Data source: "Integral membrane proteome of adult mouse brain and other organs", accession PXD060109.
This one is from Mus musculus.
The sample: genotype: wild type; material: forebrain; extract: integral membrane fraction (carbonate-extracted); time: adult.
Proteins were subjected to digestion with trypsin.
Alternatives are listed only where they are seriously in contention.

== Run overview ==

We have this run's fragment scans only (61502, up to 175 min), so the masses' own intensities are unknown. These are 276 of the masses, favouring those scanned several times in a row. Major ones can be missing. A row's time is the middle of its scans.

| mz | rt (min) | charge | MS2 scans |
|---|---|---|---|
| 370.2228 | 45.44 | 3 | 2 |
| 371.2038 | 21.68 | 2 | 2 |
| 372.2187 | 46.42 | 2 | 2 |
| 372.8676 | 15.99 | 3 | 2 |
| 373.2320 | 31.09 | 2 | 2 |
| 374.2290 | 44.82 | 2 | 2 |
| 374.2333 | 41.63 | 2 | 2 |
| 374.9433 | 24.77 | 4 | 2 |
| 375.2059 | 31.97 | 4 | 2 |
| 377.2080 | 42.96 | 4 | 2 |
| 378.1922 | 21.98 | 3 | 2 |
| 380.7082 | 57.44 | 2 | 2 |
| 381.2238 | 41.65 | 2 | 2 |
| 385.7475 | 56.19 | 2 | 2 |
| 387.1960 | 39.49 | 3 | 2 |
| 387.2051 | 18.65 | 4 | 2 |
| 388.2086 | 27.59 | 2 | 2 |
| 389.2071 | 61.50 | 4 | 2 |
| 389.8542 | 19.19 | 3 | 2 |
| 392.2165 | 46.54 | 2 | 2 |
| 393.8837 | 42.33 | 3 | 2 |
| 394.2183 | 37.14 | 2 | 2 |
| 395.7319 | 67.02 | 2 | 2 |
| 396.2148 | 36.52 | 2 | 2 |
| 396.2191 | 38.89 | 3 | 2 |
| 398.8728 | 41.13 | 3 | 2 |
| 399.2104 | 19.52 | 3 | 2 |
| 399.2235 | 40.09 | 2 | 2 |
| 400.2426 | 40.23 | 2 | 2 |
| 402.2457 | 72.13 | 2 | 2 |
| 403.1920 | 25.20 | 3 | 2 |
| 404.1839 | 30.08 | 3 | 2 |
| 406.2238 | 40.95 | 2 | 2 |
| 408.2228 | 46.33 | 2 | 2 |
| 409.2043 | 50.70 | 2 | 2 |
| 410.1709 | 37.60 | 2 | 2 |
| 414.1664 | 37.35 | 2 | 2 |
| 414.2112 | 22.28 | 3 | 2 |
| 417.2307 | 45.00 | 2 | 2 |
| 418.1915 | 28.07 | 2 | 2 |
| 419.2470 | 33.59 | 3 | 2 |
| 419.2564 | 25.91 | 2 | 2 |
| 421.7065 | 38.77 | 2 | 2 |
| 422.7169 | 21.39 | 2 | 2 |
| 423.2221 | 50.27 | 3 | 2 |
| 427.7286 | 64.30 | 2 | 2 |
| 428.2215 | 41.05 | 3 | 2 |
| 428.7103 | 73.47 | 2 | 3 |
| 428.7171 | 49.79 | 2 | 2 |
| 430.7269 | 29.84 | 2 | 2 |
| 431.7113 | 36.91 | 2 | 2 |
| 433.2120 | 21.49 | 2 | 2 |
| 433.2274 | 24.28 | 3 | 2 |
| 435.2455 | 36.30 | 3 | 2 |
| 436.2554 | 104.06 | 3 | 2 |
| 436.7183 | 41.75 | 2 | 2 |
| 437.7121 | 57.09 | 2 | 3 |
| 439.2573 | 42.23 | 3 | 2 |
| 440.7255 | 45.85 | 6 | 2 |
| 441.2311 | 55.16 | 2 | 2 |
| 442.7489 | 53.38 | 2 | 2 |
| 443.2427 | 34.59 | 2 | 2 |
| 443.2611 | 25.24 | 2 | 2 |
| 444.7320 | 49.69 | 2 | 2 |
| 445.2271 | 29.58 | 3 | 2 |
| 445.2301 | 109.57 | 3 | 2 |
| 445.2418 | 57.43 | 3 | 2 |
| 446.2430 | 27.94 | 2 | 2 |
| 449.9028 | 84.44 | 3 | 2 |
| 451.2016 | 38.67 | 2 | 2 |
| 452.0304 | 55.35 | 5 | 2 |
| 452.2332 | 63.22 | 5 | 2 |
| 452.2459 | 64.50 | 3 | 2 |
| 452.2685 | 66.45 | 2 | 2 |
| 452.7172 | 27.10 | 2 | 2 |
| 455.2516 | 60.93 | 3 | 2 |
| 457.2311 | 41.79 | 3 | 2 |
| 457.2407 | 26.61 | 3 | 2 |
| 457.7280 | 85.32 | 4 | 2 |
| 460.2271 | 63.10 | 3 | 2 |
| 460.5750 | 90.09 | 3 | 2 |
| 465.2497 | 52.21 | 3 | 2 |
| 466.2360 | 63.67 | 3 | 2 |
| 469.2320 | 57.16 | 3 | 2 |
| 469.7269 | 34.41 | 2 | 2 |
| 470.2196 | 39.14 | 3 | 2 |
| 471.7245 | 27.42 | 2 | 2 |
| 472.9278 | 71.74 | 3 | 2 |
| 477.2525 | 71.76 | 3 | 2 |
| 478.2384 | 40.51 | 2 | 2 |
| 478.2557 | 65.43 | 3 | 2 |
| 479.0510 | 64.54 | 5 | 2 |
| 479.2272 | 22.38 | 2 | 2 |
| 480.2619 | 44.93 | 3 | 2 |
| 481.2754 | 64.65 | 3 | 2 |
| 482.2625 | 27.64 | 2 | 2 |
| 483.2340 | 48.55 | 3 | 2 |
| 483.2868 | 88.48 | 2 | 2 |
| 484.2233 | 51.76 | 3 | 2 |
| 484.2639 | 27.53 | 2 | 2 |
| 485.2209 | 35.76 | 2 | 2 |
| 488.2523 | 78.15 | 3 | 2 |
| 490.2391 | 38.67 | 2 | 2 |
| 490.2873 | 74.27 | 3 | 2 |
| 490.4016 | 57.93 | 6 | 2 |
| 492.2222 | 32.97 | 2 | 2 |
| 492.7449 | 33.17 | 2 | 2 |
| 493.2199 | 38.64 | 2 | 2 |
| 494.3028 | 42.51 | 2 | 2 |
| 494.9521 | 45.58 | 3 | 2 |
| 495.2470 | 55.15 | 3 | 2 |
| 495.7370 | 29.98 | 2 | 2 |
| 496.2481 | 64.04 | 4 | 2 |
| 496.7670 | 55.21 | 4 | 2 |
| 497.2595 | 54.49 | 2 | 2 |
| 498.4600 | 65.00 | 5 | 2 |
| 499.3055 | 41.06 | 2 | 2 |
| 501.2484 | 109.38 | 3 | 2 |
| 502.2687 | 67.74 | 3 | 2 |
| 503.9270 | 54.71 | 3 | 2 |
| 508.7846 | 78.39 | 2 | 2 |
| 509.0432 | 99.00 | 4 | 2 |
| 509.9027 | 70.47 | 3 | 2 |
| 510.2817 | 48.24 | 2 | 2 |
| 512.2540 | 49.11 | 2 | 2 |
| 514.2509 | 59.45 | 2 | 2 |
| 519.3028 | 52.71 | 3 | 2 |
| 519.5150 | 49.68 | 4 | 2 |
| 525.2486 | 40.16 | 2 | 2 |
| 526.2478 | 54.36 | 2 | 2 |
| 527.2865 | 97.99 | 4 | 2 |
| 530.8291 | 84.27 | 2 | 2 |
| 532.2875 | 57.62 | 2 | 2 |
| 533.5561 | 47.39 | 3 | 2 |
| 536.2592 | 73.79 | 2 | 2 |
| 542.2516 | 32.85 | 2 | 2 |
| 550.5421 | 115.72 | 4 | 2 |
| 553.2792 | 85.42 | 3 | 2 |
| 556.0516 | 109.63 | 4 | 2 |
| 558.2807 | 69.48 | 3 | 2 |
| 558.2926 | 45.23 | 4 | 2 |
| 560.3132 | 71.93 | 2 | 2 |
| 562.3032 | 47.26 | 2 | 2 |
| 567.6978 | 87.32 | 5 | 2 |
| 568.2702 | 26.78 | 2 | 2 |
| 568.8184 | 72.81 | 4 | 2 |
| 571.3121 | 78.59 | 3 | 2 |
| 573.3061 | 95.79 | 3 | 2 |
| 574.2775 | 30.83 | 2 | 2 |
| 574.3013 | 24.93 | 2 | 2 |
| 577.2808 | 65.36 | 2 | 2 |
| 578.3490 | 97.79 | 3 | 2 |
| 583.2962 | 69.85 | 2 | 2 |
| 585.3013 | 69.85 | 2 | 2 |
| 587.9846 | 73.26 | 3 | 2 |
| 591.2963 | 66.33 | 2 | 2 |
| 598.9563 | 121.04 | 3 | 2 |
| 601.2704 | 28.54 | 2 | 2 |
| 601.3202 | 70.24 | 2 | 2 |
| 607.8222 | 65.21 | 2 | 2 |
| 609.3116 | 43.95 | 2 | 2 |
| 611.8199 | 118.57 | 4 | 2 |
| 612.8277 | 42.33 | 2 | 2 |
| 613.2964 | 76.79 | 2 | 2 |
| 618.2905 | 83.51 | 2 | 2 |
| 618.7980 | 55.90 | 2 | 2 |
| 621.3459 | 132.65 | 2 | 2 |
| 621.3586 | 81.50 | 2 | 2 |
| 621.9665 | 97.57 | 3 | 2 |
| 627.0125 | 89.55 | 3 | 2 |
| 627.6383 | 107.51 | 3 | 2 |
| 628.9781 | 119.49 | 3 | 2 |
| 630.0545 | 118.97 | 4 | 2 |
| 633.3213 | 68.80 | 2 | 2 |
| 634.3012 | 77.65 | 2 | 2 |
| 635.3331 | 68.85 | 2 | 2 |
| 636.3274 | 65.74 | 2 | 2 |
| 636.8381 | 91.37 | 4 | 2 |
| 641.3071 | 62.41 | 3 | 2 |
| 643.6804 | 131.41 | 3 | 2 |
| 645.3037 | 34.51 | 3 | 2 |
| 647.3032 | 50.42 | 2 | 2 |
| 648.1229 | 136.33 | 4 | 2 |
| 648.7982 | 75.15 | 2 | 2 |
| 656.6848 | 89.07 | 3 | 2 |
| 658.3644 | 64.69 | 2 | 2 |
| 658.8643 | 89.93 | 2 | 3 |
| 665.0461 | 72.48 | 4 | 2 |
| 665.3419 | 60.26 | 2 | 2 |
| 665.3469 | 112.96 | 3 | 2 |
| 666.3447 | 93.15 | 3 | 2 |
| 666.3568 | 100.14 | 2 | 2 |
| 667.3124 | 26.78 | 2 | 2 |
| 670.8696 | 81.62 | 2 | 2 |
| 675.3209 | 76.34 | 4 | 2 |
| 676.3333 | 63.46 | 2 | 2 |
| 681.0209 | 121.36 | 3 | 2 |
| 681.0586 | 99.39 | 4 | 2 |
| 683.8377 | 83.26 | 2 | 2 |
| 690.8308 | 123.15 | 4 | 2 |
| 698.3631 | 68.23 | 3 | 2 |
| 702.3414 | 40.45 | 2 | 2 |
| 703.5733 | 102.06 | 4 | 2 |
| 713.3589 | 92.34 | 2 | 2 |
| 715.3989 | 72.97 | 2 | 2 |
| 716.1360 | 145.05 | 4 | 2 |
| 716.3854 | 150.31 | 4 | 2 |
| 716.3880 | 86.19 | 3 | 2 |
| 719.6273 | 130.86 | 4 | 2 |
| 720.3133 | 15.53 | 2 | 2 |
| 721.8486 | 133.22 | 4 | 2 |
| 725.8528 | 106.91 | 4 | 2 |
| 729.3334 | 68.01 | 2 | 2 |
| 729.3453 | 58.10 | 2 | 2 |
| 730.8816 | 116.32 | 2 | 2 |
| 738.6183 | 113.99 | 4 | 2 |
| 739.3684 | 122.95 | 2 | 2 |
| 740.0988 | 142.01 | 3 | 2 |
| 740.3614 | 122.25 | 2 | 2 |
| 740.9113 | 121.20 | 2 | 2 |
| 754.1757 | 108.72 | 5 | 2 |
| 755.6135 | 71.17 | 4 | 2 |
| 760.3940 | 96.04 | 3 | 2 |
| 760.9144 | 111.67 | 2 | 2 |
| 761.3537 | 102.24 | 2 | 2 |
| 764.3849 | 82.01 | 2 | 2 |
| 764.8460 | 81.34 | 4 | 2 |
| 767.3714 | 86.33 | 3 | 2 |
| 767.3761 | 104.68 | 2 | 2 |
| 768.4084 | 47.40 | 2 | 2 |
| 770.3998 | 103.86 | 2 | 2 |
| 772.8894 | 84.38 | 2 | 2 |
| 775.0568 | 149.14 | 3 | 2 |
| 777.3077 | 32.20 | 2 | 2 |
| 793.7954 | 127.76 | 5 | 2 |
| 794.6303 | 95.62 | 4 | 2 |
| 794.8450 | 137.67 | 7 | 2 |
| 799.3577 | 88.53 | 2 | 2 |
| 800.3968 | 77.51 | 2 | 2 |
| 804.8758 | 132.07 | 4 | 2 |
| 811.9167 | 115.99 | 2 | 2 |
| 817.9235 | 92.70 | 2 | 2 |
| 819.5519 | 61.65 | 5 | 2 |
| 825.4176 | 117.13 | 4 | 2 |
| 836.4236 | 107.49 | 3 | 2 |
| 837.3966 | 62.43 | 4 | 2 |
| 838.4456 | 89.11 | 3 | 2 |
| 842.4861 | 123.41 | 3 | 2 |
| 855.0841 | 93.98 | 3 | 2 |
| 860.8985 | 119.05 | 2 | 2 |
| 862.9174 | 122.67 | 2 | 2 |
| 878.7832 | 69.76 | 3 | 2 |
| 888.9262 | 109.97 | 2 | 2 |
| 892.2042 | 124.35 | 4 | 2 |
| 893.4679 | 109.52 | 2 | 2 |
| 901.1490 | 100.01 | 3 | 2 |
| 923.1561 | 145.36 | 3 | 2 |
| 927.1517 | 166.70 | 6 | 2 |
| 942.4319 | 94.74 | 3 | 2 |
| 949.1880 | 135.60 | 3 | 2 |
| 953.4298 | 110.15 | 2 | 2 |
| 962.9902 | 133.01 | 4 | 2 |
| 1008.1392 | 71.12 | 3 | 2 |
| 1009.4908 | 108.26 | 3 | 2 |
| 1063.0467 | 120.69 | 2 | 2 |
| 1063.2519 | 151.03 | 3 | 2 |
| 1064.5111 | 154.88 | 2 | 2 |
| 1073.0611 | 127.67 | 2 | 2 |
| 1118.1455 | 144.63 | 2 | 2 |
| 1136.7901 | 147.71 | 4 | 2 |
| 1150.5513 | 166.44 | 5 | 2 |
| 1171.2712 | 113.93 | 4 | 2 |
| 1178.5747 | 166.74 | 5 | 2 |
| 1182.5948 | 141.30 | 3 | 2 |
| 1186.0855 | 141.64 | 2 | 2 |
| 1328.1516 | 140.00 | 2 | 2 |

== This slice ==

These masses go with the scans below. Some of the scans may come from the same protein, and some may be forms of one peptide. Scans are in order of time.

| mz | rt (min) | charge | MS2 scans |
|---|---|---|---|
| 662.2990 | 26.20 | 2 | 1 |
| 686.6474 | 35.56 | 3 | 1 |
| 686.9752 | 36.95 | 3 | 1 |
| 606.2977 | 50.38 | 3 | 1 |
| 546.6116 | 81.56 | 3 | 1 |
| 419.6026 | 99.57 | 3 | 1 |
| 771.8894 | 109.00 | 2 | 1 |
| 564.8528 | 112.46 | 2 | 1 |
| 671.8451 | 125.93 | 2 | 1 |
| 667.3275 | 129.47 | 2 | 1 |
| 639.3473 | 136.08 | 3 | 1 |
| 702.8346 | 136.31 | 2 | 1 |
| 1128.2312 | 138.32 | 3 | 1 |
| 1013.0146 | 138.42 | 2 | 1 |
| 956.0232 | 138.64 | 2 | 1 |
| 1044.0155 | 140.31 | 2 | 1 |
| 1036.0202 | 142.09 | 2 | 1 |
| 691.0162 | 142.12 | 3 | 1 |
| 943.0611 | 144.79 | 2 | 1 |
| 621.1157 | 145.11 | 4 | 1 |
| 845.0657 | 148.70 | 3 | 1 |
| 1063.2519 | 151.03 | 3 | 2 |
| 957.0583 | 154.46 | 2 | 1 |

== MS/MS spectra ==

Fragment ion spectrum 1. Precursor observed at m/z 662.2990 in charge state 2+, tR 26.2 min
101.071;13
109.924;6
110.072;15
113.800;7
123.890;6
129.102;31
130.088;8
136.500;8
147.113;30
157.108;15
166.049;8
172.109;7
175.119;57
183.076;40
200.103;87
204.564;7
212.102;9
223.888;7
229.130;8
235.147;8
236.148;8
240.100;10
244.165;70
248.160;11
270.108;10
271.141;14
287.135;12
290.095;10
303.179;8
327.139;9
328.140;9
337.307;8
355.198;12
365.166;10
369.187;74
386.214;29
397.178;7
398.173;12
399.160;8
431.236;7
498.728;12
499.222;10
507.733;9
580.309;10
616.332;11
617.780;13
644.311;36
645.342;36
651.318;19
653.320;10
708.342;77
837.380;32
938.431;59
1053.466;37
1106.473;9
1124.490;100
Assignments:
175.119  y1 +R
303.179  y2 +Q
431.236  y3 +Q
651.318  y5 +GY
708.342  y6 +G
837.380  y7 +E
938.431  y8 +T
1053.466  y9 +D
1124.490  y10 +A
200.103  b2 +AQ
271.141  b3 +A
157.108  y1-H2O
1106.473  y10-H2O
617.780  y11-H2O++
183.076  b2-NH3
172.109  a2
101.071  immonium Q
Rank 1: AQADTEGGYQQR
Confidence in the match: 0.99

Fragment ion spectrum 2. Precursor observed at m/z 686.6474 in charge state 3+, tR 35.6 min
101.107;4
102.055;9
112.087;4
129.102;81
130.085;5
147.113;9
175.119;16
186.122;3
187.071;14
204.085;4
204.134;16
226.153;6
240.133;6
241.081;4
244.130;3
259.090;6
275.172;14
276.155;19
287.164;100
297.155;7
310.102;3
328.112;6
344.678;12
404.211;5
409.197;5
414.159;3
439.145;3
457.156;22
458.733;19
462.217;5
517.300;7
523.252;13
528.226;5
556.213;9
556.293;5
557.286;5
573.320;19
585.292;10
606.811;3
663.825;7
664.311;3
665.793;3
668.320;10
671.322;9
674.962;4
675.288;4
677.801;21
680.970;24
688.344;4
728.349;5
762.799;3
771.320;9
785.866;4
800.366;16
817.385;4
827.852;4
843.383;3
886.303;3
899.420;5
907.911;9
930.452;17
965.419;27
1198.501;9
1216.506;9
Assignments:
147.113  y1 +K
204.134  y2 +G
275.172  y3 +A
404.211  y4 +E
517.300  y5 +L
930.452  y9
606.811  y12++ +GPK
663.825  y13++ +N
728.349  y14++ +E
785.866  y15++ +D
843.383  y16++ +D
907.911  y17++ +E
965.419  y18++ +D
244.130  b2 +KD
771.320  b14++
827.852  b15++ +L
129.102  y1-H2O
130.085  y1-NH3
186.122  y2-H2O
886.303  b8-NH3
762.799  b14-NH3++
101.107  a1
680.970  precursor-NH3+++
414.159  internal PNSD
102.055  immonium E
Rank 1: KDEDDENGPKPNSDLEAGK
Confidence in the match: 0.99

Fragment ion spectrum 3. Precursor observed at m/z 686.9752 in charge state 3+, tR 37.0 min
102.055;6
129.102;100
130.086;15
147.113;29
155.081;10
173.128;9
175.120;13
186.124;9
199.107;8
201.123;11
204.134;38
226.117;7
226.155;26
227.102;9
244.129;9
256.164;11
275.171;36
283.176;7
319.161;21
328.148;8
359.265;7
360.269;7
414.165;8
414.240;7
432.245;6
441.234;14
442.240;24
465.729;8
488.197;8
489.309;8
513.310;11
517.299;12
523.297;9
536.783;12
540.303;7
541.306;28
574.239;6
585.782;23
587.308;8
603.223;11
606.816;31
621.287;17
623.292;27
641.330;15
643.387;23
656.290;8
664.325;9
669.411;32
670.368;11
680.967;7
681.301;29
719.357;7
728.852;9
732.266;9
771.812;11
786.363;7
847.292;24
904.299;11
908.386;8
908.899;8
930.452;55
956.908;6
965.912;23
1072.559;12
Against scan 2, this peptide measures about 0.98 Da heavier. The peaks in common include scan 2's b2, y1, y2, y3, y5, y9 and y12++. Shifted by that mass, divided by the ion's charge: scan 2's b14++ to 771.812, y13++ to 664.325, y14++ to 728.852, y15++ to 786.363, y17++ to 908.386.
Assignments:
147.113  y1 +K
204.134  y2 +G
275.171  y3 +A
517.299  y5 +LE
719.357  y7 +SD
930.452  y9 +PN
465.729  y9++
606.816  y12++ +GPK
664.325  y13++ +N(+0.98)
728.852  y14++ +E
786.363  y15++ +D
908.386  y17++ +ED
965.912  y18++ +D
244.129  b2 +KD
488.197  b4 +ED
603.223  b5 +D
732.266  b6 +E
847.292  b7 +N(+0.98)
771.812  b14++
956.908  b18++
129.102  y1-H2O
130.086  y1-NH3
186.124  y2-H2O
226.117  b2-H2O
227.102  b2-NH3
680.967  precursor-H2O+++
681.301  precursor-NH3+++
155.081  internal GP
226.155  internal PK
283.176  internal GPK
414.165  internal PNSD
656.290  internal PNSDLE
102.055  immonium E
Rank 1: KDEDDEN(+0.98)GPKPNSDLEAGK
Confidence in the match: 0.99

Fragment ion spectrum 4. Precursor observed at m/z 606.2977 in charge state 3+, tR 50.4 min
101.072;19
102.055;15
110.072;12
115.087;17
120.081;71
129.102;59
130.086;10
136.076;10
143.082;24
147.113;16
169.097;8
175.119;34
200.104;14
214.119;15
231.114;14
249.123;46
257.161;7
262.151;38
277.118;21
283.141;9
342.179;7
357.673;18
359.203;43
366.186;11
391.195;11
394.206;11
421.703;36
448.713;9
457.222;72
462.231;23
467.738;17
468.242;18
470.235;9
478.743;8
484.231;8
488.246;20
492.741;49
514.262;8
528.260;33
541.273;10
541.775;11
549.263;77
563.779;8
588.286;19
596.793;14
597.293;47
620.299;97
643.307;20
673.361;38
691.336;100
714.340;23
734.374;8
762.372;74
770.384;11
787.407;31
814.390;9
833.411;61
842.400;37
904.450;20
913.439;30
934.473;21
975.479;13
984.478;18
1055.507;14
Assignments:
175.119  y1 +R
262.151  y2 +S
391.195  y3 +E
462.231  y4 +A
549.263  y5 +S
620.299  y6 +A
691.336  y7 +A
762.372  y8 +A
833.411  y9 +A
904.450  y10 +A
975.479  y11 +A
488.246  y11++
257.161  b2 +KQ
514.262  b4 +QE
643.307  b5 +E
714.340  b6 +A
357.673  b6++
842.400  b7 +Q
421.703  b7++
913.439  b8 +A
457.222  b8++
984.478  b9 +A
492.741  b9++
1055.507  b10 +A
528.260  b10++
563.779  b11++ +A
120.081  b2-H2O++
249.123  b4-NH3++
448.713  b8-NH3++
484.231  b9-NH3++
115.087  internal AA-CO
143.082  internal AA
200.104  internal AQ
214.119  internal AAA
342.179  internal AQAA
101.072  immonium Q
102.055  immonium E
Rank 1: KQQEEAQAAAAAASAESR
Confidence in the match: 0.99
Likely interfering peptide: EFFNGKEPSR (2+), giving b2 277.118, y3 359.203, y6 673.361, y7 787.407, y8 934.473

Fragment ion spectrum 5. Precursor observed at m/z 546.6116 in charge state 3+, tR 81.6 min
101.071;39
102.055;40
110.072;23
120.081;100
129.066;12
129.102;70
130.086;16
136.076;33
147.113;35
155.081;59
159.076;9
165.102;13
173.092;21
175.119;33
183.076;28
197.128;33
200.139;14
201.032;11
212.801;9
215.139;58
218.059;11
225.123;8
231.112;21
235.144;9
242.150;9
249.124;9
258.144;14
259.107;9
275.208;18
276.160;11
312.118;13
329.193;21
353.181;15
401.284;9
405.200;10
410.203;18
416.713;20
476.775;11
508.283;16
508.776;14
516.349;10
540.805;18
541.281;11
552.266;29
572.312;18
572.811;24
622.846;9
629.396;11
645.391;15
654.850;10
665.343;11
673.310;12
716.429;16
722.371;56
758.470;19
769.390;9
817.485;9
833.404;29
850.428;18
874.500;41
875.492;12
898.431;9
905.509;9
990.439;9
Assignments:
147.113  y1 +K
275.208  y2 +K
516.349  y4 +QL
645.391  y5 +E
758.470  y6 +L
905.509  y7 +M(+15.99)
654.850  y10++ +FQQ
129.102  y1-H2O
130.086  y1-NH3
508.283  y8-H2O++
508.776  y8-NH3++
572.312  y9-H2O++
183.076  b2-H2O
312.118  b3-H2O
102.055  a1
173.092  a2
101.071  immonium Q
120.081  immonium F
572.811  y9-H2O++ iso1
Rank 1: EAEFQQM(+15.99)LEQLKK
Confidence in the match: 0.99

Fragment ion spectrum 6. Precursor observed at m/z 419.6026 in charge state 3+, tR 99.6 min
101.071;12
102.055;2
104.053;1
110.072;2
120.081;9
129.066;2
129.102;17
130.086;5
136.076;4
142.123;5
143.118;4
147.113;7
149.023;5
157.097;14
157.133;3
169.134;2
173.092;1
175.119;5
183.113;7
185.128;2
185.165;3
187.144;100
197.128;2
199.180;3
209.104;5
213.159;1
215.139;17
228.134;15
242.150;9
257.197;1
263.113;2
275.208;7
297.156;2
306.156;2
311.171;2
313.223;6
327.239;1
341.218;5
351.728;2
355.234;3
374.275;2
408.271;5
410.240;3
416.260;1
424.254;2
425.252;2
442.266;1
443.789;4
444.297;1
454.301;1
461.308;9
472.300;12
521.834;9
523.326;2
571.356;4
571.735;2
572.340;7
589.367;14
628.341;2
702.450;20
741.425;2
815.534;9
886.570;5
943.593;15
Assignments:
147.113  y1 +K
275.208  y2 +K
374.275  y3 +V
461.308  y4 +S
589.367  y5 +Q
702.450  y6 +I
351.728  y6++
815.534  y7 +L
408.271  y7++
886.570  y8 +A
443.789  y8++
943.593  y9 +G
472.300  y9++
521.834  y10++ +V
215.139  b2 +TI
442.266  b5 +VGA
129.102  y1-H2O
130.086  y1-NH3
257.197  y2-H2O
571.356  y5-H2O
572.340  y5-NH3
197.128  b2-H2O
424.254  b5-H2O
187.144  a2
129.066  internal GA
157.097  internal VG
157.133  internal AL-CO
185.128  internal AL
185.165  internal IV-CO
213.159  internal IV
228.134  internal VGA
242.150  internal IQ
341.218  internal IVGA
355.234  internal LIQ
101.071  immonium Q
Rank 1: TIVGALIQSVKK
Confidence in the match: 0.99

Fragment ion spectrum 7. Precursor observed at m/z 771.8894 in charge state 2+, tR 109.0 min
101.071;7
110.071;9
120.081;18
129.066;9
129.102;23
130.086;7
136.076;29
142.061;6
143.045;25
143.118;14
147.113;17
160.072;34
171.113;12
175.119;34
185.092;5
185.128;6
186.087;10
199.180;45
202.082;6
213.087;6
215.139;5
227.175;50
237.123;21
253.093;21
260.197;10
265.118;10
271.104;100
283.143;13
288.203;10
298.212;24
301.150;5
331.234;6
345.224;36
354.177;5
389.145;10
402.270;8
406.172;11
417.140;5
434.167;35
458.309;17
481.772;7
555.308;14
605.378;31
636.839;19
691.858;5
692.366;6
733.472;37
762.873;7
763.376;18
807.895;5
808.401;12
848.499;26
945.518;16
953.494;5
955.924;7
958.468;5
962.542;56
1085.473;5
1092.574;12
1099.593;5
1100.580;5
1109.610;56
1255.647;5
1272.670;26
Assignments:
175.119  y1 +R
288.203  y2 +L
345.224  y3 +G
458.309  y4 +I
605.378  y5 +F
733.472  y6 +K
848.499  y7 +D
962.542  y8 +N
481.772  y8++
1109.610  y9 +F
555.308  y9++
1272.670  y10 +Y
636.839  y10++
143.045  b2 +(+27.99)-GG
271.104  b3 +Q
434.167  b4 +Y
1085.473  b9
945.518  y8-NH3
1092.574  y9-NH3
1255.647  y10-NH3
691.858  y11-H2O++
253.093  b3-H2O
417.140  b4-NH3
406.172  a4
763.376  precursor-NH3++
143.118  internal IG-CO
171.113  internal IG
186.087  internal GQ
101.071  immonium Q
120.081  immonium F
136.076  immonium Y
692.366  y11-H2O++ iso1
Rank 1: (+27.99)-GGQYFNDKFIGLR
Confidence in the match: 0.85

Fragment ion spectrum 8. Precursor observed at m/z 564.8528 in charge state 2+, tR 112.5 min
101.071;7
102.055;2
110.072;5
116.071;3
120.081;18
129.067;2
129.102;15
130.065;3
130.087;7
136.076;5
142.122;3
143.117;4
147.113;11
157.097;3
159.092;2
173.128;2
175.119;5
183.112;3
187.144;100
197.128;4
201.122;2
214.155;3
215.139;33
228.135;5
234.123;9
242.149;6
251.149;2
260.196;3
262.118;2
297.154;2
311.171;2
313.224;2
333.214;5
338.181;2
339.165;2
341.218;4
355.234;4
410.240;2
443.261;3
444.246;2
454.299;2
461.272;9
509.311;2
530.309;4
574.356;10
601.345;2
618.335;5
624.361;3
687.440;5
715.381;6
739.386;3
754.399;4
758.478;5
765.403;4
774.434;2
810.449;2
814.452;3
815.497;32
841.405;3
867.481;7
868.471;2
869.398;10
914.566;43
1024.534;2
Relative to scan 6, this peptide measures about 128.09 Da lighter. Recurring here: scan 6's b2 and y1. Shifted by that mass: that scan's y4 to 333.214 (y3 here), y5 to 461.272 (y4 here), y6 to 574.356 (y5 here), y7 to 687.440 (y6 here), y8 to 758.478 (y7 here).
Assignments:
147.113  y1 +K
333.214  y3 +SV
461.272  y4 +Q
574.356  y5 +I
687.440  y6 +L
758.478  y7 +A
815.497  y8 +G
914.566  y9 +V
215.139  b2 +TI
129.102  y1-H2O
130.087  y1-NH3
443.261  y4-H2O
444.246  y4-NH3
197.128  b2-H2O
187.144  a2
129.067  internal GA
157.097  internal VG
214.155  internal IQ-CO
228.135  internal VGA
242.149  internal IQ
341.218  internal IVGA
355.234  internal LIQ
101.071  immonium Q
Rank 1: TIVGALIQSVK
Confidence in the match: 0.99

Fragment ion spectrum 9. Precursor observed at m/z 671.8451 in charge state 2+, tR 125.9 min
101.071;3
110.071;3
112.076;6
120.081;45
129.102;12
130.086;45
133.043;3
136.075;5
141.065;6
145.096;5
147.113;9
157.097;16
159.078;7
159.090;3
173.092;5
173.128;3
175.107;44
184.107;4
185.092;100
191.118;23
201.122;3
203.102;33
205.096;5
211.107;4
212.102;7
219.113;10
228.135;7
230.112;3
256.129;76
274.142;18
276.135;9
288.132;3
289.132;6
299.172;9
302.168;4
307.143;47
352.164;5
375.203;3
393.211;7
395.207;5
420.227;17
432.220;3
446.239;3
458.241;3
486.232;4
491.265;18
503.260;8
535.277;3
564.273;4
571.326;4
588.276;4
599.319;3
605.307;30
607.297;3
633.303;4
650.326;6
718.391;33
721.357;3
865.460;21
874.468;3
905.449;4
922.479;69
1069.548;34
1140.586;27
Assignments:
147.113  y1 +K
307.143  y2 +C(+57.02)
420.227  y3 +L
491.265  y4 +A
605.307  y5 +N
718.391  y6 +L
865.460  y7 +F
922.479  y8 +G
1069.548  y9 +F
535.277  y9++
1140.586  y10 +A
203.102  b2 +TT
274.142  b3 +A
129.102  y1-H2O
130.086  y1-NH3
289.132  y2-H2O
588.276  y5-NH3
185.092  b2-H2O
256.129  b3-H2O
905.449  b9-H2O
175.107  a2
145.096  internal TA-CO
173.092  internal TA
191.118  internal AF-CO
205.096  internal FG
219.113  internal AF
228.135  internal LN
276.135  internal AFG
299.172  internal LNA
352.164  internal FGF
375.203  internal FLN
432.220  internal GFLN
446.239  internal FLNA
120.081  immonium F
133.043  immonium C(cam)
Rank 1: TTAFGFLNALC(+57.02)K
Confidence in the match: 0.99

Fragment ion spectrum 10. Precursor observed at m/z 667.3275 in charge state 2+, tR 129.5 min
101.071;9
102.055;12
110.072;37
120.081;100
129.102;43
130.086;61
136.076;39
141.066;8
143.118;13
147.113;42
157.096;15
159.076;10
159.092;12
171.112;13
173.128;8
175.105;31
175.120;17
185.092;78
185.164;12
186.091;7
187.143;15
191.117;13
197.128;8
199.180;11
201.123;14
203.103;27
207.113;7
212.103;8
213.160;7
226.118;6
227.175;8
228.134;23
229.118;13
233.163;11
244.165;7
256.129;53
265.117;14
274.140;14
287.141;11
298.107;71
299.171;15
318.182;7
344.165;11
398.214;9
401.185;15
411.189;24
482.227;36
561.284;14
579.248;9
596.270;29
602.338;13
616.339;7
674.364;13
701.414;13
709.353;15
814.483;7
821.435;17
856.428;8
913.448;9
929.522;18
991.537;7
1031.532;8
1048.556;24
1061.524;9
Relative to scan 9, the neutral mass is about 9.04 Da lighter. Recurring here: that scan's b2, b3 and y1. Shifted by that mass: that scan's y2 to 298.107, y3 to 411.189, y4 to 482.227, y5 to 596.270, y6 to 709.353.
Assignments:
147.113  y1 +K
298.107  y2 +C(+47.98)
411.189  y3 +L
482.227  y4 +A
596.270  y5 +N
709.353  y6 +L
856.428  y7 +F
913.448  y8 +G
203.103  b2 +TT
274.140  b3 +A
129.102  y1-H2O
130.086  y1-NH3
579.248  y5-NH3
185.092  b2-H2O
256.129  b3-H2O
175.105  a2
228.134  internal LN
299.171  internal LNA
318.182  internal GFL
120.081  immonium F
Rank 1: TTAFGFLNALC(+47.98)K
Confidence in the match: 0.90

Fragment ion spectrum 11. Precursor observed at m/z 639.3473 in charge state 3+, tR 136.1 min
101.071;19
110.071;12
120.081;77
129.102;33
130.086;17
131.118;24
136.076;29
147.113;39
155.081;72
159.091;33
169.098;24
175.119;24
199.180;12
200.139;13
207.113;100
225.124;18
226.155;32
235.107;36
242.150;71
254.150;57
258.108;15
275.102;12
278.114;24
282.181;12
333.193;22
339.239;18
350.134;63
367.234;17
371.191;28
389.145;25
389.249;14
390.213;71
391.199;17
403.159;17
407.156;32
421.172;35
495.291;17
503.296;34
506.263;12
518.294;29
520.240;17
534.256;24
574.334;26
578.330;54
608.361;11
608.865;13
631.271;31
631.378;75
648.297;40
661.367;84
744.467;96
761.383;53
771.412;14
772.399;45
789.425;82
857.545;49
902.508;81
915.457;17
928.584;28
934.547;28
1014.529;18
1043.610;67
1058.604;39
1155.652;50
Assignments:
147.113  y1 +K
333.193  y2 +W
390.213  y3 +G
503.296  y4 +I
574.334  y5 +A
661.367  y6 +S
789.425  y7 +Q
902.508  y8 +I
1058.604  y10 +GV
1155.652  y11 +P
578.330  y11++
242.150  b2 +LQ
371.191  b3 +E
534.256  b4 +Y
648.297  b5 +N
761.383  b6 +I
915.457  b8 +PG
1014.529  b9 +V
129.102  y1-H2O
130.086  y1-NH3
771.412  y7-H2O
772.399  y7-NH3
225.124  b2-NH3
631.271  b5-NH3
506.263  a4
155.081  internal PG
254.150  internal PGV
258.108  internal QE
278.114  internal YN
367.234  internal IPGV
389.145  internal EYN-H2O
391.199  internal YNI
403.159  internal QEY-H2O
407.156  internal EYN
421.172  internal QEY
495.291  internal PGVIQ
520.240  internal EYNI
101.071  immonium Q
136.076  immonium Y
159.091  immonium W
Rank 1: LQEYNIPGVIQSAIGWK
Confidence in the match: 0.99

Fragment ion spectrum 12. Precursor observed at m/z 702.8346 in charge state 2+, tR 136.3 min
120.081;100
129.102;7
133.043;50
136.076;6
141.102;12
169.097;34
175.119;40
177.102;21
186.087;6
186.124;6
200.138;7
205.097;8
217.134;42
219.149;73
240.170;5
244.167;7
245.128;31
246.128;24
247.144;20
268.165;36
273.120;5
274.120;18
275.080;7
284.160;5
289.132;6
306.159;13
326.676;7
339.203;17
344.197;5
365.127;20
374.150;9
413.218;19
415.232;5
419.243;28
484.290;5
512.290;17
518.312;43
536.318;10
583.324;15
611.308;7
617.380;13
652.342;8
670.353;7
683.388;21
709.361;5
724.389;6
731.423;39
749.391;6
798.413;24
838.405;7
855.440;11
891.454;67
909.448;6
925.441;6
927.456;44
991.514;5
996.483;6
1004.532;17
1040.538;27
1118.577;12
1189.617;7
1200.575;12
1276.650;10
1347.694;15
Assignments:
175.119  y1 +R
536.318  y4 +TFL
683.388  y5 +F
798.413  y6 +D
927.456  y7 +E
1040.538  y8 +L
1200.575  y9 +C(+57.02)
205.097  b2 +GF
365.127  b3 +C(+57.02)
518.312  y4-H2O
909.448  y7-H2O
177.102  a2
120.081  immonium F
133.043  immonium C(cam)
Rank 1: GFC(+57.02)LEDFTFLR
Confidence in the match: 0.99

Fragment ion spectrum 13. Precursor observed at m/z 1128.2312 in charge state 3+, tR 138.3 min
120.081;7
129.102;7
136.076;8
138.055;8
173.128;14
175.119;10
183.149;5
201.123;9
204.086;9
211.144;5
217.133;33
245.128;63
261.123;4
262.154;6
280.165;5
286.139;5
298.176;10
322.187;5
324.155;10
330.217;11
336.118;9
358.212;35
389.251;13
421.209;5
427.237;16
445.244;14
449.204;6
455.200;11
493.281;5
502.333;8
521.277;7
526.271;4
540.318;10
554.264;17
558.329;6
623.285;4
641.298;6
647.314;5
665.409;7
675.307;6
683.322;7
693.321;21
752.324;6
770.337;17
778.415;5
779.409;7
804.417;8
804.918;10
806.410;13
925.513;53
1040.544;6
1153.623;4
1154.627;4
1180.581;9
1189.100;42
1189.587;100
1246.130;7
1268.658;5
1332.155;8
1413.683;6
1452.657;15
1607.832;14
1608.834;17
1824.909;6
Assignments:
389.251  y3 +NKK
502.333  y4 +I
925.513  y7 +PYY
1040.544  y8 +D
1153.623  y9 +L
1268.658  y10 +D
1607.832  y13 +PLE
804.417  y13++
1189.100  y20++
201.123  b2 +SL
298.176  b3 +P
445.244  b4 +F
558.329  b5 +I
778.415  b7 +YG
129.102  y1-H2O
1180.581  y20-NH3++
280.165  b3-H2O
427.237  b4-H2O
540.318  b5-H2O
173.128  a2
286.139  internal GDI
324.155  internal PPE
336.118  internal YGD
358.212  internal LPF
449.204  internal IYGD
521.277  internal PFIY
554.264  internal YYIN
641.298  internal PPEMVS
683.322  internal PLEDLD
693.321  internal PFIYGD
779.409  internal PYYINK
120.081  immonium F
136.076  immonium Y
804.918  y13++ iso1
1154.627  y9 iso1
1608.834  y13 iso1
Rank 1: SLPFIYGDIPPEMVSEPLEDLDPYYINKK
Confidence in the match: 0.99

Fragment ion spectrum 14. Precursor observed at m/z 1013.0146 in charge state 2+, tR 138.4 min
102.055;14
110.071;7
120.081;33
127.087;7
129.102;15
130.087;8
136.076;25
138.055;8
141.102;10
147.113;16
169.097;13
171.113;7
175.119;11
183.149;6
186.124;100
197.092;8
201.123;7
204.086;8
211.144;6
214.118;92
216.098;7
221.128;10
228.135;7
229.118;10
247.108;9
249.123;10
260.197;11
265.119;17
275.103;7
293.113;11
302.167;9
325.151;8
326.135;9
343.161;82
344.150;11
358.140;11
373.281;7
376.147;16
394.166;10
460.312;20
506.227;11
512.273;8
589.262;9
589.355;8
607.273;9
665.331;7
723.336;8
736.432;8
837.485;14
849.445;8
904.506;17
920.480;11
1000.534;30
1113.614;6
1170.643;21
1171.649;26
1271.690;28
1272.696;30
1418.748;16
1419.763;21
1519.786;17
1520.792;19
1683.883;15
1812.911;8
Assignments:
147.113  y1 +K
260.197  y2 +I
373.281  y3 +L
460.312  y4 +S
589.355  y5 +E
1000.534  y8 +YTF
1113.614  y9 +I
1170.643  y10 +G
1271.690  y11 +T
1418.748  y12 +F
214.118  b2 +NV
343.161  b3 +E
506.227  b4 +Y
607.273  b5 +T
129.102  y1-H2O
130.087  y1-NH3
197.092  b2-NH3
325.151  b3-H2O
326.135  b3-NH3
589.262  b5-H2O
186.124  a2
171.113  internal GI
201.123  internal SL
221.128  internal TF-CO
229.118  internal VE
247.108  internal YT-H2O
249.123  internal TF
265.119  internal YT
275.103  internal EY-H2O
293.113  internal EY
102.055  immonium E
120.081  immonium F
136.076  immonium Y
1171.649  y10 iso1
1272.696  y11 iso1
1419.763  y12 iso1
Rank 1: NVEYTFTGIYTFESLIK
Confidence in the match: 0.99

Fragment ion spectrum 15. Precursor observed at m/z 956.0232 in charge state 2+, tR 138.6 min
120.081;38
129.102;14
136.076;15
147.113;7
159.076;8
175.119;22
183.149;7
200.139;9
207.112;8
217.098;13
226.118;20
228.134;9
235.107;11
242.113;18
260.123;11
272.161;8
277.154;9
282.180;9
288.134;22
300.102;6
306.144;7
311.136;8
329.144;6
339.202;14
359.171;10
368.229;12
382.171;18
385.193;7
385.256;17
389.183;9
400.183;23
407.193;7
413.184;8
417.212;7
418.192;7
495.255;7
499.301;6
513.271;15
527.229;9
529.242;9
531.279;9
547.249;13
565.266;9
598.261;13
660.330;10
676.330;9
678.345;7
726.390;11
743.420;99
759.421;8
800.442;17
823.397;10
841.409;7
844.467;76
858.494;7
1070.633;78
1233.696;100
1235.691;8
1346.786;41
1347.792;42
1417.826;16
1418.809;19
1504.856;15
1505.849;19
Assignments:
175.119  y1 +R
385.256  y3 +PL
499.301  y4 +N
743.420  y6 +PF
844.467  y7 +T
1070.633  y9 +IL
1233.696  y10 +Y
1346.786  y11 +L
1417.826  y12 +A
1504.856  y13 +S
235.107  b2 +FS
306.144  b3 +A
407.193  b4 +T
565.266  b6 +SA
678.345  b7 +L
841.409  b8 +Y
368.229  y3-NH3
726.390  y6-NH3
217.098  b2-H2O
288.134  b3-H2O
389.183  b4-H2O
547.249  b6-H2O
660.330  b7-H2O
823.397  b8-H2O
207.112  a2
159.076  internal SA
242.113  internal SAT-H2O
260.123  internal SAT
272.161  internal SAL
277.154  internal LY
359.171  internal PFN
120.081  immonium F
136.076  immonium Y
1347.792  y11 iso1
1505.849  y13 iso1
Rank 1: FSATSALYILTPFNPLR
Confidence in the match: 0.50
Close rivals: FSATSALYILTPFNPIR, 0.50

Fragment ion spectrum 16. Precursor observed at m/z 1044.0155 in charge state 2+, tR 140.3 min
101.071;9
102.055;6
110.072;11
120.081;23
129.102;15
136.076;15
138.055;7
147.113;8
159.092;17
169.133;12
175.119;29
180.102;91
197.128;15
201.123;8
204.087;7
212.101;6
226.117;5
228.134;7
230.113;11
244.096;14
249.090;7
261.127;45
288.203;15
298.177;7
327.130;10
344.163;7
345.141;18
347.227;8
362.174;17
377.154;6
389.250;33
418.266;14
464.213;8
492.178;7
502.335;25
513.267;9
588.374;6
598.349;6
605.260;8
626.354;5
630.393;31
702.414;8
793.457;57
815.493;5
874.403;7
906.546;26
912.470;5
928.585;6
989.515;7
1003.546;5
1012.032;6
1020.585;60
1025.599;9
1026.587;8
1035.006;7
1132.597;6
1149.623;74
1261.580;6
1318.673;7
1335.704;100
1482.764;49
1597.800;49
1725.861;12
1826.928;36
Assignments:
175.119  y1 +R
288.203  y2 +L
389.250  y3 +T
502.335  y4 +L
630.393  y5 +Q
793.457  y6 +Y
906.546  y7 +L
1020.585  y8 +N
1149.623  y9 +E
1335.704  y10 +W
1482.764  y11 +F
1597.800  y12 +D
1725.861  y13 +Q
261.127  b2 +LM(+15.99)
362.174  b3 +T
605.260  b5 +QD
1132.597  y9-NH3
1318.673  y10-NH3
197.128  b2-CH4SO
298.177  b3-CH4SO
344.163  b3-H2O
1035.006  precursor-H2O++
212.101  internal TQ-H2O
228.134  internal NL
230.113  internal TQ
249.090  internal M(+15.99)T
327.130  internal TQD-H2O
345.141  internal TQD
492.178  internal M(+15.99)TQD
101.071  immonium Q
102.055  immonium E
120.081  immonium F
136.076  immonium Y
159.092  immonium W
Rank 1: LM(+15.99)TQDFWENLYQLTLR
Confidence in the match: 0.99

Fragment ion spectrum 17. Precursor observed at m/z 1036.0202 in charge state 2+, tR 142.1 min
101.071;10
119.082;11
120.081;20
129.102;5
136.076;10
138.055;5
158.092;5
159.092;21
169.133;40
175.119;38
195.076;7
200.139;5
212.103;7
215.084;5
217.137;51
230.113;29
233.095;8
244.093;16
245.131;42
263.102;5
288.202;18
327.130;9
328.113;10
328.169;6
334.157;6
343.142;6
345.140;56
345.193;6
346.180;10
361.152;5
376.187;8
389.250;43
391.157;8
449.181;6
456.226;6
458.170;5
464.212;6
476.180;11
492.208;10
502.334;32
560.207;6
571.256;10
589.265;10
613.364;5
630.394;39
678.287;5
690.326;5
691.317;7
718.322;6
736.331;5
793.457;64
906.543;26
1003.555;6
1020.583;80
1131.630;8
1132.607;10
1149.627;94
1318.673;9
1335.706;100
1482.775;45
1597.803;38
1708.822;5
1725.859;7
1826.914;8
Against scan 16, this peptide measures about 15.99 Da lighter. Shared peaks include that scan's y6, y7, y8, y9, y10, y11, y12 and y13. Moved by the same mass: that scan's b2 to 245.131, b3 to 346.180, b5 to 589.265.
Assignments:
175.119  y1 +R
288.202  y2 +L
389.250  y3 +T
502.334  y4 +L
630.394  y5 +Q
793.457  y6 +Y
906.543  y7 +L
1020.583  y8 +N
1149.627  y9 +E
1335.706  y10 +W
1482.775  y11 +F
1597.803  y12 +D
1725.859  y13 +Q
1826.914  y14 +T
245.131  b2 +LM
346.180  b3 +T
589.265  b5 +QD
736.331  b6 +F
158.092  y1-NH3
613.364  y5-NH3
1003.555  y8-NH3
1132.607  y9-NH3
1318.673  y10-NH3
1708.822  y13-NH3
328.169  b3-H2O
456.226  b4-H2O
571.256  b5-H2O
718.322  b6-H2O
217.137  a2
212.103  internal TQ-H2O
215.084  internal MT-H2O
230.113  internal TQ
233.095  internal MT
244.093  internal QD
263.102  internal DF
327.130  internal TQD-H2O
334.157  internal FW
343.142  internal MTQ-H2O
345.140  internal TQD
361.152  internal MTQ
449.181  internal DFW
476.180  internal MTQD
492.208  internal TQDF
101.071  immonium Q
120.081  immonium F
136.076  immonium Y
159.092  immonium W
Rank 1: LMTQDFWENLYQLTLR
Confidence in the match: 0.99

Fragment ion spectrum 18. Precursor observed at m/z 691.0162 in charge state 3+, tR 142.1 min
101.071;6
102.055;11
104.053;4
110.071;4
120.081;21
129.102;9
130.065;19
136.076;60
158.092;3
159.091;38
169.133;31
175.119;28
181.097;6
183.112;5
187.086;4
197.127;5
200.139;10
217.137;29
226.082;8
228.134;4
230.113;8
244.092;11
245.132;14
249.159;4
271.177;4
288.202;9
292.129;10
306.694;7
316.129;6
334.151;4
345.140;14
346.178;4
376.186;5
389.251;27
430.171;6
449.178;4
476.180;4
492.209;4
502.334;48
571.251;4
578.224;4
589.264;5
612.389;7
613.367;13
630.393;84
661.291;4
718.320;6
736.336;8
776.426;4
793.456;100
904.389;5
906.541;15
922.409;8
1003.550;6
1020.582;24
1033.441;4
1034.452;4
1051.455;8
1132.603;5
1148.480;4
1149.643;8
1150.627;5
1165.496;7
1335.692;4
Same neutral mass as scan 17, in a different charge state and at about the same time. The peaks in common include scan 17's y1, y2, y3, y4, y5, y6, y7 and y8.
Assignments:
175.119  y1 +R
288.202  y2 +L
389.251  y3 +T
502.334  y4 +L
630.393  y5 +Q
793.456  y6 +Y
906.541  y7 +L
1020.582  y8 +N
245.132  b2 +LM
346.178  b3 +T
589.264  b5 +QD
736.336  b6 +F
922.409  b7 +W
1051.455  b8 +E
1165.496  b9 +N
158.092  y1-NH3
271.177  y2-NH3
613.367  y5-NH3
306.694  y5-H2O++
776.426  y6-NH3
1003.550  y8-NH3
1132.603  y9-NH3
571.251  b5-H2O
718.320  b6-H2O
1033.441  b8-H2O
1148.480  b9-NH3
217.137  a2
200.139  internal NL-CO
228.134  internal NL
230.113  internal TQ
244.092  internal QD
292.129  internal YQ
316.129  internal WE
345.140  internal TQD
430.171  internal WEN
449.178  internal DFW
476.180  internal MTQD
492.209  internal TQDF
578.224  internal DFWE
101.071  immonium Q
102.055  immonium E
104.053  immonium M
120.081  immonium F
136.076  immonium Y
159.091  immonium W
1034.452  b8-H2O iso1
Rank 1: LMTQDFWENLYQLTLR
Confidence in the match: 0.99

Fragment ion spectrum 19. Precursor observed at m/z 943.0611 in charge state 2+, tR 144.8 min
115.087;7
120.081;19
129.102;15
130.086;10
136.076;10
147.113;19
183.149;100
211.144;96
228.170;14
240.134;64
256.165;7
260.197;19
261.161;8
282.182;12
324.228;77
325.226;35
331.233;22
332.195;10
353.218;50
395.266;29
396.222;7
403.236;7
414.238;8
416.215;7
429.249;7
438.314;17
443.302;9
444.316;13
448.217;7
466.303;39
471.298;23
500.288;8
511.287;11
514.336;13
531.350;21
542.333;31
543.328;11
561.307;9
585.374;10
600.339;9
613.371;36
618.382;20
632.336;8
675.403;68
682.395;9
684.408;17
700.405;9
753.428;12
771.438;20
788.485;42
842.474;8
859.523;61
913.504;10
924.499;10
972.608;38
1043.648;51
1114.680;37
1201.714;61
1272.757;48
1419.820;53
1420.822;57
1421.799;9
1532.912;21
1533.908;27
Assignments:
147.113  y1 +K
260.197  y2 +L
331.233  y3 +A
444.316  y4 +L
531.350  y5 +S
618.382  y6 +S
675.403  y7 +G
788.485  y8 +L
859.523  y9 +A
972.608  y10 +L
1043.648  y11 +A
1114.680  y12 +A
1201.714  y13 +S
1272.757  y14 +A
1419.820  y15 +F
1532.912  y16 +L
240.134  b3 +AAP
353.218  b4 +I
466.303  b5 +L
613.371  b6 +F
684.408  b7 +A
771.438  b8 +S
842.474  b9 +A
129.102  y1-H2O
130.086  y1-NH3
753.428  b8-H2O
115.087  a2
325.226  a4
585.374  a6
183.149  internal PI-CO
211.144  internal PI
256.165  internal AAL
261.161  internal LF
282.182  internal API
324.228  internal PIL
332.195  internal LFA
395.266  internal APIL
471.298  internal PILF
542.333  internal PILFA
120.081  immonium F
1420.822  y15 iso1
1533.908  y16 iso1
Rank 1: AAPILFASAALALGSSLALK
Confidence in the match: 0.99

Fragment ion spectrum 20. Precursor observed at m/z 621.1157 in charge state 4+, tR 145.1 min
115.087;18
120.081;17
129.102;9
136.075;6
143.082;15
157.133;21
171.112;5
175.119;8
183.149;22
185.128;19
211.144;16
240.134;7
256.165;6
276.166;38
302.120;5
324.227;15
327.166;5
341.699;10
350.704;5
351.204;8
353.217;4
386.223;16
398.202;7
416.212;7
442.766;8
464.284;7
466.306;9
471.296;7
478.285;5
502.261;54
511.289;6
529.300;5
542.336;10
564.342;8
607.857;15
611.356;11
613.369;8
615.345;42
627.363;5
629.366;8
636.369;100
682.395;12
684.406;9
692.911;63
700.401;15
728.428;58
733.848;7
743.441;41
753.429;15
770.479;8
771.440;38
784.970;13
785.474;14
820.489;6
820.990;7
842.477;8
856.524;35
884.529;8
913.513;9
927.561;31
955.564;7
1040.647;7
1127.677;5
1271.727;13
Relative to scan 19, the neutral mass is about 596.33 Da heavier. The peaks in common include that scan's b3, b4, b5, b6, b7, b8 and b9. Moved by the same mass: that scan's y1 to 743.441 (y6 here), y2 to 856.524 (y7 here), y3 to 927.561 (y8 here), y4 to 1040.647 (y9 here), y5 to 1127.677 (y10 here).
Assignments:
175.119  y1 +R
276.166  y2 +T
502.261  y4 +PE
615.345  y5 +L
743.441  y6 +K
856.524  y7 +L
927.561  y8 +A
464.284  y8++
1040.647  y9 +L
1127.677  y10 +S
564.342  y10++
607.857  y11++ +S
1271.727  y12 +G
636.369  y12++
692.911  y13++ +L
728.428  y14++ +A
784.970  y15++ +L
820.489  y16++ +A
143.082  b2 +AA
240.134  b3 +P
353.217  b4 +I
466.306  b5 +L
613.369  b6 +F
684.406  b7 +A
771.440  b8 +S
842.477  b9 +A
913.513  b10 +A
627.363  y12-H2O++
753.429  b8-H2O
115.087  a2
157.133  internal AL-CO
171.112  internal LG
183.149  internal PI-CO
185.128  internal AL
211.144  internal PI
256.165  internal AAL
324.227  internal PIL
471.296  internal PILF
542.336  internal PILFA
629.366  internal PILFAS
120.081  immonium F
785.474  y15++ iso1
820.990  y16++ iso1
Rank 1: AAPILFASAALALGSSLALKLPETR
Confidence in the match: 0.99

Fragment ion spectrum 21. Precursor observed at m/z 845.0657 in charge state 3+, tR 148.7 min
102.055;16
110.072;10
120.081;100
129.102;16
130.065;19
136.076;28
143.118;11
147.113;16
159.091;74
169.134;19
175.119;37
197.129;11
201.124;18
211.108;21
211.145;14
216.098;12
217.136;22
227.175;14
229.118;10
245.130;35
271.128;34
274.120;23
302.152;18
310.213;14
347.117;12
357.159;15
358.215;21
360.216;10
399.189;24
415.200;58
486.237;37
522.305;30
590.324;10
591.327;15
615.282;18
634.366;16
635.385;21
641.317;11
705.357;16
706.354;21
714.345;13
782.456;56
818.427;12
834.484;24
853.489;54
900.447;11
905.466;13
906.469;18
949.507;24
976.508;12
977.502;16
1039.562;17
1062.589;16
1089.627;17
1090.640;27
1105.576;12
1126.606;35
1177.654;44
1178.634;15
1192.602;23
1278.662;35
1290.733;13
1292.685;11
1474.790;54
Assignments:
175.119  y1 +R
522.305  y4 +SLF
635.385  y5 +L
782.456  y6 +F
853.489  y7 +A
1039.562  y8 +W
1126.606  y9 +S
120.081  immonium F
136.076  immonium Y
159.091  immonium W
Rank 1: NPNYGYTSFDTFSWAFLSLFR
Confidence in the match: 0.90
Likely interfering peptide: MIILPLVVC(+57.02)SLVSGAASLDASSLGR (3+), giving b2 245.130, b3 358.215, y6 590.324, y9 905.466, y10 976.508

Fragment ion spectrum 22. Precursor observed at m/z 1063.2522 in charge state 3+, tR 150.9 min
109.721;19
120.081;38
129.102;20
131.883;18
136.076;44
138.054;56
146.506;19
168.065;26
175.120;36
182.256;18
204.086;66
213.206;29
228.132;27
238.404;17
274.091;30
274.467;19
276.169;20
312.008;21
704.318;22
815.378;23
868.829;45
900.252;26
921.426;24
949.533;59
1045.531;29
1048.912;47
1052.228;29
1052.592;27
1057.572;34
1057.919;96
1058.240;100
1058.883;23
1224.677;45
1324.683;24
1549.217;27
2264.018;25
Assignments: none made
Rank 1: unassigned

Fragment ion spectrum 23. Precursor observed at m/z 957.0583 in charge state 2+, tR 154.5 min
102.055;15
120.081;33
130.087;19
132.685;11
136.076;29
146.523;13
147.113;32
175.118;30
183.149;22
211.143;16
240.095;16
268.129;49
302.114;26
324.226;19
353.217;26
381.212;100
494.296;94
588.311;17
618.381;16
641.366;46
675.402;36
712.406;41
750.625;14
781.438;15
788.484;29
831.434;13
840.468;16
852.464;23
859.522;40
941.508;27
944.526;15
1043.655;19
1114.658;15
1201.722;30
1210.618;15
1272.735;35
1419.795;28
Relative to scan 19, this peptide measures about 27.99 Da heavier. Shared peaks include scan 19's y1, y6, y7, y8, y9, y11, y13 and y14. Moved by the same mass: scan 19's b3 to 268.129, b4 to 381.212, b5 to 494.296, b6 to 641.366, b7 to 712.406.
Assignments:
147.113  y1 +K
618.381  y6
675.402  y7 +G
788.484  y8 +L
859.522  y9 +A
1043.655  y11 +AL
1201.722  y13 +SA
1272.735  y14 +A
268.129  b3 +(+27.99)-AAP
381.212  b4 +I
494.296  b5 +L
641.366  b6 +F
712.406  b7 +A
941.508  b10 +SAA
130.087  y1-NH3
852.464  b9-H2O
353.217  a4
183.149  internal PI-CO
211.143  internal PI
324.226  internal PIL
120.081  immonium F
Rank 1: (+27.99)-AAPILFASAALALGSSLALK
Confidence in the match: 0.90

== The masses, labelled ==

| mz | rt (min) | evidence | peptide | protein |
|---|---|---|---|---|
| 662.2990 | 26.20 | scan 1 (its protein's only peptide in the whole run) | AQADTEGGYQQR | Nrsn1 (rests on one peptide) |
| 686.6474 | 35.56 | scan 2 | KDEDDENGPKPNSDLEAGK | Scn2a |
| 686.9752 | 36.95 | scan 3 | KDEDDEN(+0.98)GPKPNSDLEAGK | Scn2a |
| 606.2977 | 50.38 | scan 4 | KQQEEAQAAAAAASAESR | Scn2a |
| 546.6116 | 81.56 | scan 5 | EAEFQQM(+15.99)LEQLKK | Scn2a (or a close relative) |
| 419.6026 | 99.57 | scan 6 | TIVGALIQSVKK | Scn2a (or a close relative) |
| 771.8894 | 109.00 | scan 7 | (+27.99)-GGQYFNDKFIGLR | Sv2a |
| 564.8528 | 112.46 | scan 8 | TIVGALIQSVK | Scn2a (or a close relative) |
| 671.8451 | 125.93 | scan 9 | TTAFGFLNALC(+57.02)K | Sv2a |
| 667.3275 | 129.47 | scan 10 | TTAFGFLNALC(+47.98)K | Sv2a |
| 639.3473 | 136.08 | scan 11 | LQEYNIPGVIQSAIGWK | Cds2 |
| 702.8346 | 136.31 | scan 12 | GFC(+57.02)LEDFTFLR | Scn2a (or a close relative) |
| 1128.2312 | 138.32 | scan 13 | SLPFIYGDIPPEMVSEPLEDLDPYYINKK | Scn2a |
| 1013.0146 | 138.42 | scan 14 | NVEYTFTGIYTFESLIK | Scn2a (or a close relative) |
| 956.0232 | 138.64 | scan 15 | FSATSALYILTPFNPLR (I or L uncertain) | Scn2a (or a close relative) |
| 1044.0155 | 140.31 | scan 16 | LM(+15.99)TQDFWENLYQLTLR | Scn2a (or a close relative) |
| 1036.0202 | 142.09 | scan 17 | LMTQDFWENLYQLTLR | Scn2a (or a close relative) |
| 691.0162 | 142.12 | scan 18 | LMTQDFWENLYQLTLR | Scn2a (or a close relative) |
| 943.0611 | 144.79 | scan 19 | AAPILFASAALALGSSLALK | Sv2a |
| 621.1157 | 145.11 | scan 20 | AAPILFASAALALGSSLALKLPETR | Sv2a |
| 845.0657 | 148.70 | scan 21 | NPNYGYTSFDTFSWAFLSLFR | Scn2a (or a close relative) |
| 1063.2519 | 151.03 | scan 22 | not assigned | - |
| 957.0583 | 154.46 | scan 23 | (+27.99)-AAPILFASAALALGSSLALK | Sv2a |

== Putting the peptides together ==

- Scans 2, 3, 4, 5, 6, 8, 12, 13, 14, 15, 16, 17, 18 and 21: 11 peptides of Sodium channel protein type 2 subunit alpha (Scn2a, B1AWN6). These scans cover residues 42-89, 103-119, 157-173, 178-188, 236-247, 359-395 and 443-472 of its 2006 residues. 8 of the peptides could also come from a close relative.
- Scans 7, 9, 10, 19, 20 and 23: 4 peptides of Synaptic vesicle glycoprotein 2A (Sv2a, Q9JIS5). These scans cover residues 508-520, 683-694 and 713-737 of its 742 residues.